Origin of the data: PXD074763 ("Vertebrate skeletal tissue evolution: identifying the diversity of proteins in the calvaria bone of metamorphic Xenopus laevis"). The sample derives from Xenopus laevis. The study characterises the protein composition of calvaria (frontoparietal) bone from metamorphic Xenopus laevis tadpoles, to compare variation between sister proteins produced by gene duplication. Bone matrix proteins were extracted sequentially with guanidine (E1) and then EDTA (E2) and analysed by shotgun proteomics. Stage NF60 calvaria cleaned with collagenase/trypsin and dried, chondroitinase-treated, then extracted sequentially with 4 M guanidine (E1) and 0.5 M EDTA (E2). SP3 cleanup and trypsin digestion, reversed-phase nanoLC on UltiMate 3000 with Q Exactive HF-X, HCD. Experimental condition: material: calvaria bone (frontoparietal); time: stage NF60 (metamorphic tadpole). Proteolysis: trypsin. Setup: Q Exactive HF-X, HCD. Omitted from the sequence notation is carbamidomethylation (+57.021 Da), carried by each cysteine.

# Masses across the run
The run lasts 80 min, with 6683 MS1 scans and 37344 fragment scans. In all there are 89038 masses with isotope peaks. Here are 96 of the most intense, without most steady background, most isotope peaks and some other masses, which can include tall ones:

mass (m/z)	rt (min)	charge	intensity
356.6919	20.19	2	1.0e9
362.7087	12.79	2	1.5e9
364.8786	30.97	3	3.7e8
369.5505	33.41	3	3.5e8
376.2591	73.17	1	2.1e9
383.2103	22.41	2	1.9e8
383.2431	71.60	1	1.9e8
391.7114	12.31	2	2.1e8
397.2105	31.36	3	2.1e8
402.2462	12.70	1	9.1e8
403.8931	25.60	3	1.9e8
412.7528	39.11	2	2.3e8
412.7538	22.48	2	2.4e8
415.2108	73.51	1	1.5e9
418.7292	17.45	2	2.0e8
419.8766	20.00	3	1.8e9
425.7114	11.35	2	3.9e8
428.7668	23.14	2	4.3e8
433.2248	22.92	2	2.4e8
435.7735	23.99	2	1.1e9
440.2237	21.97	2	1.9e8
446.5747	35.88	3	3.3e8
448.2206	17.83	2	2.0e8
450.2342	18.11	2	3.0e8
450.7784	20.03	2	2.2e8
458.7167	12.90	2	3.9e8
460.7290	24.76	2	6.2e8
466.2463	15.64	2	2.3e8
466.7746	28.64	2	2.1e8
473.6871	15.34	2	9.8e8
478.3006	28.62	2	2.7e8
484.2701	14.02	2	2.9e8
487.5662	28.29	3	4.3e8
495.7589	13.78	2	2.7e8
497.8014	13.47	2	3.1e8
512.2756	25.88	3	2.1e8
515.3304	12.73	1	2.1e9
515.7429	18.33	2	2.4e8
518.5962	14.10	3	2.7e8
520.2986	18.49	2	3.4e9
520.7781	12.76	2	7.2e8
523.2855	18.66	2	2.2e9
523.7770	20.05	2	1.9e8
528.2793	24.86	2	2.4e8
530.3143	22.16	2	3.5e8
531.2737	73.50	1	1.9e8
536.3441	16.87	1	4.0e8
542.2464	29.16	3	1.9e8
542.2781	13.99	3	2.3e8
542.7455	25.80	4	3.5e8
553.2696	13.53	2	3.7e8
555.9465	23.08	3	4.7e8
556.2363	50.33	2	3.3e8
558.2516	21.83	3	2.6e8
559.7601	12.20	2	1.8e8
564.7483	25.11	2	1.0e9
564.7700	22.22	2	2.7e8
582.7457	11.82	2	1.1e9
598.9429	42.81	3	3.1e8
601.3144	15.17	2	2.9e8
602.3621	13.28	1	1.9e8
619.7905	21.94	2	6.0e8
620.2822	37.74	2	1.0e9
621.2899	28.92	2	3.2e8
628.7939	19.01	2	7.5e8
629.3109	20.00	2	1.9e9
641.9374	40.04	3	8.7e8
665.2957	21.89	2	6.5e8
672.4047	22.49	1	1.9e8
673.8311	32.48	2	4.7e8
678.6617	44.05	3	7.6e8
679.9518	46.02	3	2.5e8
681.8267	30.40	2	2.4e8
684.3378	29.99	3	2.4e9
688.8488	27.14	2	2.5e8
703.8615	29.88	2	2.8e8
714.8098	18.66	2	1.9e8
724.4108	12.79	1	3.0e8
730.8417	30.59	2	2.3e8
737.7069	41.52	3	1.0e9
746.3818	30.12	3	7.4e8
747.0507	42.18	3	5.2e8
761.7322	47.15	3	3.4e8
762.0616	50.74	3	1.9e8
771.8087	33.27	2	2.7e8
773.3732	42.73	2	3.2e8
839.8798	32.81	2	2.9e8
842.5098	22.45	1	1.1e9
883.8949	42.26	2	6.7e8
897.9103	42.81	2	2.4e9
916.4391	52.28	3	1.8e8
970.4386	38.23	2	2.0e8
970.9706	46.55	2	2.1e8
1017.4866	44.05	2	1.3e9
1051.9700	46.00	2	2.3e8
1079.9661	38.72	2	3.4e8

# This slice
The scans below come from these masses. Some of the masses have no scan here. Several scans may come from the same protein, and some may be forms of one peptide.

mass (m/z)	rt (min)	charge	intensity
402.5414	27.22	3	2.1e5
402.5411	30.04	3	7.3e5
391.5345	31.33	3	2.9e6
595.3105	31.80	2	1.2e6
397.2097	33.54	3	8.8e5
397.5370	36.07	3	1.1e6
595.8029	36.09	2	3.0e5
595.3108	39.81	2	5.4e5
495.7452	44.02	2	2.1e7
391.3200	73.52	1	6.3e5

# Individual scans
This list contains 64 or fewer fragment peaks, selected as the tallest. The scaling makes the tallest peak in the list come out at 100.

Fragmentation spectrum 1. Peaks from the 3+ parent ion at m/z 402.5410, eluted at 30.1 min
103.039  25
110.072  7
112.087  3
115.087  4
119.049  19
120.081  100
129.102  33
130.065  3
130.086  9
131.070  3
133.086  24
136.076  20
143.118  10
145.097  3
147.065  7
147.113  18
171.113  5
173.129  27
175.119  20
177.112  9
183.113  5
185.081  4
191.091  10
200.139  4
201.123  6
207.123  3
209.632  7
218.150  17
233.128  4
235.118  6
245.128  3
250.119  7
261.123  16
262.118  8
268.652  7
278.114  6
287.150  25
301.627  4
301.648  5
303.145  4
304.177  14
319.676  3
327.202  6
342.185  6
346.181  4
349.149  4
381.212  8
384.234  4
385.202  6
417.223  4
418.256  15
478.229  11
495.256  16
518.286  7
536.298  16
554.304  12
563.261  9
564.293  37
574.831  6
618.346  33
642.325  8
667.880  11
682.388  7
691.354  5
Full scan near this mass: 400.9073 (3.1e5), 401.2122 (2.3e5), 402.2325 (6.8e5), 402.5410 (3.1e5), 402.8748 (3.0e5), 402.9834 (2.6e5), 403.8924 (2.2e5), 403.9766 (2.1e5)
Interpreted peaks: 147.113: y(1) +K; 218.150: y(2) +A; 381.212: y(3) +Y; 495.256: y(4) +N; 642.325: y(5) +F; 304.177: b(2) +FR; 417.223: b(3) +P[Oxidation]; 564.293: b(4) +F; 129.102: y(1)-H2O; 130.086: y(1)-NH3; 200.139: y(2)-H2O; 201.123: y(2)-NH3; 478.229: y(4)-NH3; 287.150: b(2)-NH3; 536.298: a(4); 349.149: internal-NYA; 112.087: immonium R-NH3; 120.081: immonium F; 136.076: immonium Y
Top hit: FRP[Oxidation]FFNYAK (very likely, 90%)
Protein: Bone sialoprotein 2 (ibsp.S, A0A1L8HME4)

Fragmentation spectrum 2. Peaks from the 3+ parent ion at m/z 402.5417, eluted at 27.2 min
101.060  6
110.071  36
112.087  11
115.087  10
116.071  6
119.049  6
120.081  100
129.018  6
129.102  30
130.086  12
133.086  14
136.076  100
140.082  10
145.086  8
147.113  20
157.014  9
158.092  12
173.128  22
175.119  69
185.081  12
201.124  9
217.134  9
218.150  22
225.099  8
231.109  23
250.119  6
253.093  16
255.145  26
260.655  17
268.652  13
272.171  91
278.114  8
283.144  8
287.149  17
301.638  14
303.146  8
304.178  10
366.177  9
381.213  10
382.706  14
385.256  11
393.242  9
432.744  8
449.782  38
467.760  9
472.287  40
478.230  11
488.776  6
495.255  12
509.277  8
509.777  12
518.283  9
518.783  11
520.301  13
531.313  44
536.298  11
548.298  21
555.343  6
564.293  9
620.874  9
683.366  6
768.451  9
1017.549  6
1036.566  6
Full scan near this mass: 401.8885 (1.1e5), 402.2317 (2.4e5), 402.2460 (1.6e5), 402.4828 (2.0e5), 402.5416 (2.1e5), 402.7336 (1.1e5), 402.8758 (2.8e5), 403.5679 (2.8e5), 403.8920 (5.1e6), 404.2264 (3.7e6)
The same precursor as scan 1, but 3 min earlier. Recurring here: that scan's b(2), b(4), y(1), y(2), y(3) and y(4).
Interpreted peaks: 147.113: y(1) +K; 218.150: y(2) +A; 381.213: y(3) +Y; 495.255: y(4) +N; 304.178: b(2) +FR; 564.293: b(4) +P[Oxidation]F; 129.102: y(1)-H2O; 130.086: y(1)-NH3; 201.124: y(2)-NH3; 478.230: y(4)-NH3; 287.149: b(2)-NH3; 536.298: a(4); 112.087: immonium R-NH3; 120.081: immonium F; 136.076: immonium Y
Top hit: FRP[Oxidation]FFNYAK (likely, 75%)
Protein: Bone sialoprotein 2 (ibsp.S, A0A1L8HME4), if the peptide is right

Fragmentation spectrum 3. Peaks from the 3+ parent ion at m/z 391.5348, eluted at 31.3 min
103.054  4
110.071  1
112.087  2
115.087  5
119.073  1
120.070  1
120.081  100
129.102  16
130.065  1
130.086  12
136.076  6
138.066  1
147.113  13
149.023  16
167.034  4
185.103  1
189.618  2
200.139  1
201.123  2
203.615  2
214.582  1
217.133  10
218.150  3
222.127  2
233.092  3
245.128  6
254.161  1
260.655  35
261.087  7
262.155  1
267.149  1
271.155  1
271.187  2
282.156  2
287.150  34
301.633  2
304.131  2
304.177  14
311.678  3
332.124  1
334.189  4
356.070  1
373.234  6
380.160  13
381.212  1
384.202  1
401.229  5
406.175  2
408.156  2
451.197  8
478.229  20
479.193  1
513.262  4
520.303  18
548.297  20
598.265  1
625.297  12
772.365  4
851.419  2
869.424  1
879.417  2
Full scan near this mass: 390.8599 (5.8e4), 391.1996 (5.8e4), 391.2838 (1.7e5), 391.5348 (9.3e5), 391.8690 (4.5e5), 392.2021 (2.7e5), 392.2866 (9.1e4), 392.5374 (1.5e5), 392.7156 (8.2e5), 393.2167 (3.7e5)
Against scan 1, this peptide measures about 33.02 Da lighter. Recurring here: scan 1's b(2), y(1), y(2) and y(3).
Interpreted peaks: 147.113: y(1) +K; 218.150: y(2) +A; 381.212: y(3) +Y; 478.229: y(4) +N[Ammonia-loss]; 625.297: y(5) +F; 772.365: y(6) +F; 869.424: y(7) +P; 513.262: y(8)^2 +R; 304.177: b(2) +FR; 401.229: b(3) +P; 548.297: b(4) +F; 129.102: y(1)-H2O; 130.086: y(1)-NH3; 200.139: y(2)-H2O; 201.123: y(2)-NH3; 287.150: b(2)-NH3; 384.202: b(3)-NH3; 373.234: a(3); 520.303: a(4); 217.133: internal-PF-CO; 233.092: internal-N[Ammonia-loss]Y-CO; 245.128: internal-PF; 254.161: internal-RP; 261.087: internal-N[Ammonia-loss]Y; 332.124: internal-N[Ammonia-loss]YA; 408.156: internal-FN[Ammonia-loss]Y; 479.193: internal-FN[Ammonia-loss]YA; 112.087: immonium R-NH3; 120.081: immonium F; 136.076: immonium Y
Top hit: FRPFFN[Ammonia-loss]YAK (likely, 75%)
Protein: Bone sialoprotein 2 (ibsp.S, A0A1L8HME4), if the peptide is right

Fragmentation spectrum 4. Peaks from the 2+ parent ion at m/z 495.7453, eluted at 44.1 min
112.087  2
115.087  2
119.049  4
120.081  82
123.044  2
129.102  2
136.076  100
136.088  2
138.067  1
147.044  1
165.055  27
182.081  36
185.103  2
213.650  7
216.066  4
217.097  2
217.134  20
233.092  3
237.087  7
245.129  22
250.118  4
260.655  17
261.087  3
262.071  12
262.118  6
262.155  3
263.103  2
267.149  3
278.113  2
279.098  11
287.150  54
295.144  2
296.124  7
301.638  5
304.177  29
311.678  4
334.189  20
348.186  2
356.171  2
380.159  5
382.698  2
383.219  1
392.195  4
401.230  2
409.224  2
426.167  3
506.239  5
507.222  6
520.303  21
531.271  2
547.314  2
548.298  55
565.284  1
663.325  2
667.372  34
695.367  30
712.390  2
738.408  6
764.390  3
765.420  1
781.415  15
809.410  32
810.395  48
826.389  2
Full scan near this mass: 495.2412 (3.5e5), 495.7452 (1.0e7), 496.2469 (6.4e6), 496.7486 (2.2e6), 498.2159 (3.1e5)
Interpreted peaks: 182.081: y(1) +Y; 296.124: y(2) +N; 304.177: b(2) +FR; 401.230: b(3) +P; 548.298: b(4) +F; 695.367: b(5) +F; 348.186: b(5)^2; 809.410: b(6) +N; 278.113: y(2)-H2O; 279.098: y(2)-NH3; 426.167: y(3)-NH3; 826.389: y(6)-NH3; 287.150: b(2)-NH3; 383.219: b(3)-H2O; 531.271: b(4)-NH3; 520.303: a(4); 667.372: a(5); 781.415: a(6); 217.134: internal-PF-CO; 245.129: internal-PF; 262.118: internal-FN; 267.149: internal-FF-CO; 295.144: internal-FF; 392.195: internal-PFF; 506.239: internal-PFFN; 112.087: immonium R-NH3; 120.081: immonium F; 136.076: immonium Y
Top hit: FRPFFNY (very likely, 95%)
Protein: Bone sialoprotein 2 (ibsp.S, A0A1L8HME4)

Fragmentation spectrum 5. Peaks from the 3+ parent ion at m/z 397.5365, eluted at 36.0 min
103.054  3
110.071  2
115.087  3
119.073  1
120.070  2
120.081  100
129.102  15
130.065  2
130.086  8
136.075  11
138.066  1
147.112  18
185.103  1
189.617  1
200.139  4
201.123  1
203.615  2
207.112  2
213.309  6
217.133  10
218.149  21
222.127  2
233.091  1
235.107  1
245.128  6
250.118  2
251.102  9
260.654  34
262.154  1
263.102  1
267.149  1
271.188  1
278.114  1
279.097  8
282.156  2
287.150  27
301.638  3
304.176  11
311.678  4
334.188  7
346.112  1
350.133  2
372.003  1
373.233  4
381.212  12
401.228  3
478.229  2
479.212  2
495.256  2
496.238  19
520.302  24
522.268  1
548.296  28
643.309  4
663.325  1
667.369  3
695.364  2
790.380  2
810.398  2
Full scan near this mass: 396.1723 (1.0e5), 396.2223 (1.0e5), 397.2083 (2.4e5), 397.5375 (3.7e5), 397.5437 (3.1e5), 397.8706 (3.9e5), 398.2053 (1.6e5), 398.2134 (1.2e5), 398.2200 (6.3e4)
Compared with scan 1, this peptide measures about 15.01 Da lighter. The peaks in common include scan 1's b(2), y(1), y(2) and y(3).
Interpreted peaks: 147.112: y(1) +K; 218.149: y(2) +A; 381.212: y(3) +Y; 496.238: y(4) +N[Deamidated]; 643.309: y(5) +F; 790.380: y(6) +F; 522.268: y(8)^2 +RP; 304.176: b(2) +FR; 401.228: b(3) +P; 548.296: b(4) +F; 695.364: b(5) +F; 810.398: b(6) +N[Deamidated]; 129.102: y(1)-H2O; 130.086: y(1)-NH3; 200.139: y(2)-H2O; 201.123: y(2)-NH3; 479.212: y(4)-NH3; 287.150: b(2)-NH3; 478.229: b(7)-H2O^2; 373.233: a(3); 520.302: a(4); 667.369: a(5); 207.112: internal-YA-CO; 217.133: internal-PF-CO; 235.107: internal-YA; 245.128: internal-PF; 251.102: internal-N[Deamidated]Y-CO; 263.102: internal-FN[Deamidated]; 279.097: internal-N[Deamidated]Y; 350.133: internal-N[Deamidated]YA; 120.081: immonium F; 136.075: immonium Y
Top hit: FRPFFN[Deamidated]YAK (near certain, 99%)
Protein: Bone sialoprotein 2 (ibsp.S, A0A1L8HME4)

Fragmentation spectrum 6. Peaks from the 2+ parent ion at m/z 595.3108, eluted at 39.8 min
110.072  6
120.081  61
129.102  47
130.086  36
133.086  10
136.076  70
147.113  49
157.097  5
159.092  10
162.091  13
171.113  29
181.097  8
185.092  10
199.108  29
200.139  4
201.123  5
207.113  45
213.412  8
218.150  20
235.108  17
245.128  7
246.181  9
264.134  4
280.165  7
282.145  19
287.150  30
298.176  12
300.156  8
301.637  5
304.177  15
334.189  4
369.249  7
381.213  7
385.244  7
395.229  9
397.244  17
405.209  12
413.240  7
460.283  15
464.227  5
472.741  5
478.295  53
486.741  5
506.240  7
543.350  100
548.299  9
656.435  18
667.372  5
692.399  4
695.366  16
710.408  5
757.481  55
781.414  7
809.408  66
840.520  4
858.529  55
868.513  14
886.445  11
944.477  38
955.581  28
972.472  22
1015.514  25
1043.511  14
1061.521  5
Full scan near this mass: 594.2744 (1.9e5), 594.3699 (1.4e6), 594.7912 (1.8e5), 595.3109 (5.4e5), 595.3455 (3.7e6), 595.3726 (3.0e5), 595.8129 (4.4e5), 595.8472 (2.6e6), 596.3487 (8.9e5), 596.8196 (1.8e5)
Compared with scan 5, this peptide measures about 0.98 Da lighter. The peaks in common include that scan's b(2), b(4), b(5), y(1), y(2) and y(3). Shifted by that mass: scan 5's b(6) to 809.408.
Interpreted peaks: 147.113: y(1) +K; 218.150: y(2) +A; 381.213: y(3) +Y; 886.445: y(7); 304.177: b(2) +FR; 548.299: b(4) +PF; 695.366: b(5) +F; 809.408: b(6) +N; 405.209: b(6)^2; 972.472: b(7) +Y; 486.741: b(7)^2; 1043.511: b(8) +A; 129.102: y(1)-H2O; 130.086: y(1)-NH3; 200.139: y(2)-H2O; 201.123: y(2)-NH3; 287.150: b(2)-NH3; 667.372: a(5); 781.414: a(6); 944.477: a(7); 1015.514: a(8); 506.240: internal-PFFN; 120.081: immonium F; 136.076: immonium Y
Top hit: FRPFFNYAK (near certain, 99%)
Protein: Bone sialoprotein 2 (ibsp.S, A0A1L8HME4)
Likely co-fragmented peptide: FSPTTIPSLVK (2+, m/z 595.35): 235.108: b(2); 246.181: y(2); 543.350: y(5); 656.435: y(6); 757.481: y(7); 858.529: y(8); 955.581: y(9)

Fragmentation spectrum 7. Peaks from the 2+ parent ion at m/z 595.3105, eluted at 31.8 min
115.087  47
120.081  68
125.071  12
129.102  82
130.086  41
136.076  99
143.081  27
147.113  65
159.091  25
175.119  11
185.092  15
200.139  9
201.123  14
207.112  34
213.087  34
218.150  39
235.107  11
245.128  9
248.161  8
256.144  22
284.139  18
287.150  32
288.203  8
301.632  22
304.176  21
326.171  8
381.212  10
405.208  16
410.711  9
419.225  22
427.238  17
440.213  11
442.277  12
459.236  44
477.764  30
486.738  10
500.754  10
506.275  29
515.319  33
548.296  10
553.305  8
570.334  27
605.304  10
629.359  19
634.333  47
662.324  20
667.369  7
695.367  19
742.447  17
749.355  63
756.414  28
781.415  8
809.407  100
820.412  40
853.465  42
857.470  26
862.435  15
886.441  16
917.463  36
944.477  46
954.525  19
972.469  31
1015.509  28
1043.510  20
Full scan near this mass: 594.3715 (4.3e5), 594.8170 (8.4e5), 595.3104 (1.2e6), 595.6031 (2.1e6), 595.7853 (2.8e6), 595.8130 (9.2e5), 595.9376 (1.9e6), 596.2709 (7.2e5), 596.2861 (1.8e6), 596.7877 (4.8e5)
The same precursor as scan 6, but 8 min earlier. The peaks in common include scan 6's b(6)^2, b(7), b(7)^2, b(8), y(1), y(2), y(3) and y(7).
Interpreted peaks: 147.113: y(1) +K; 218.150: y(2) +A; 381.212: y(3) +Y; 886.441: y(7); 304.176: b(2) +FR; 548.296: b(4) +PF; 695.367: b(5) +F; 809.407: b(6) +N; 405.208: b(6)^2; 972.469: b(7) +Y; 486.738: b(7)^2; 1043.510: b(8) +A; 129.102: y(1)-H2O; 130.086: y(1)-NH3; 200.139: y(2)-H2O; 201.123: y(2)-NH3; 287.150: b(2)-NH3; 667.369: a(5); 781.415: a(6); 944.477: a(7); 1015.509: a(8); 120.081: immonium F; 136.076: immonium Y
Top hit: FRPFFNYAK (near certain, 99%)
Protein: Bone sialoprotein 2 (ibsp.S, A0A1L8HME4)
Likely co-fragmented peptide: FSPDINPSLAK (2+, m/z 594.82): 235.107: b(2); 515.319: y(5); 629.359: y(6); 742.447: y(7); 857.470: y(8); 954.525: y(9)

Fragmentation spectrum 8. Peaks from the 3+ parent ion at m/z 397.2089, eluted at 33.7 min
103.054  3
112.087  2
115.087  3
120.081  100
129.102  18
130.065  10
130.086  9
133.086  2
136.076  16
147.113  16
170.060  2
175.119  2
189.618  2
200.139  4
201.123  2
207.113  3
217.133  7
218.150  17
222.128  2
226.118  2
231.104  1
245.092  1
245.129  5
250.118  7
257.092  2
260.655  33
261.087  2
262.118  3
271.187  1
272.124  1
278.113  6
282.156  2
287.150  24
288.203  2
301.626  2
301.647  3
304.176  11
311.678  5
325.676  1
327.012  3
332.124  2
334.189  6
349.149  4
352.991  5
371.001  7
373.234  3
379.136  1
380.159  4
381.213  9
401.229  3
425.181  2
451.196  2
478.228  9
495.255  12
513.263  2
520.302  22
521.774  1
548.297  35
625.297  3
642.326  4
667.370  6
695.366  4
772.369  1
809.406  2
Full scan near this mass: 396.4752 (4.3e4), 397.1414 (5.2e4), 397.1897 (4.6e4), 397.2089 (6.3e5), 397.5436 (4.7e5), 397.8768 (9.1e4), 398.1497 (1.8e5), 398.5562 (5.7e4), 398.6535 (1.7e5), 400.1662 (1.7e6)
Same neutral mass as scan 7, in a different charge state, but 2 min later. The peaks in common include scan 7's b(2), b(4), b(5), b(6), y(1), y(2) and y(3).
Interpreted peaks: 147.113: y(1) +K; 218.150: y(2) +A; 381.213: y(3) +Y; 495.255: y(4) +N; 642.326: y(5) +F; 521.774: y(8)^2 +RPF; 304.176: b(2) +FR; 401.229: b(3) +P; 548.297: b(4) +F; 695.366: b(5) +F; 809.406: b(6) +N; 129.102: y(1)-H2O; 130.086: y(1)-NH3; 200.139: y(2)-H2O; 201.123: y(2)-NH3; 478.228: y(4)-NH3; 625.297: y(5)-NH3; 772.369: y(6)-NH3; 287.150: b(2)-NH3; 373.234: a(3); 520.302: a(4); 667.370: a(5); 217.133: internal-PF-CO; 245.129: internal-PF; 250.118: internal-NY-CO; 262.118: internal-FN; 278.113: internal-NY; 349.149: internal-NYA; 425.181: internal-FNY; 112.087: immonium R-NH3; 120.081: immonium F; 136.076: immonium Y
Top hit: FRPFFNYAK (near certain, 99%)
Protein: Bone sialoprotein 2 (ibsp.S, A0A1L8HME4)

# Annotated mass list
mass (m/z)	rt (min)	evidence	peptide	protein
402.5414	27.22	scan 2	FRP[Oxidation]FFNYAK (uncertain)	ibsp.S, if the peptide is right
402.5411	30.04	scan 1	FRP[Oxidation]FFNYAK	ibsp.S
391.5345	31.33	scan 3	FRPFFN[Ammonia-loss]YAK (uncertain)	ibsp.S, if the peptide is right
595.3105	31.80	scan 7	FRPFFNYAK	ibsp.S
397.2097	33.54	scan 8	FRPFFNYAK	ibsp.S
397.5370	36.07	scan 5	FRPFFN[Deamidated]YAK	ibsp.S
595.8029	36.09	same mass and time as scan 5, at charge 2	FRPFFN[Deamidated]YAK	ibsp.S
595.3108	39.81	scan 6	FRPFFNYAK	ibsp.S
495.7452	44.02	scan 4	FRPFFNY	ibsp.S
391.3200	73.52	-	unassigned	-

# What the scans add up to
- Scans 1, 4, 5, 6, 7 and 8: 2 peptides of Bone sialoprotein 2 (ibsp.S, A0A1L8HME4). These scans cover residues 50-58 of its 249 residues. Scans 2 and 3 may belong here too.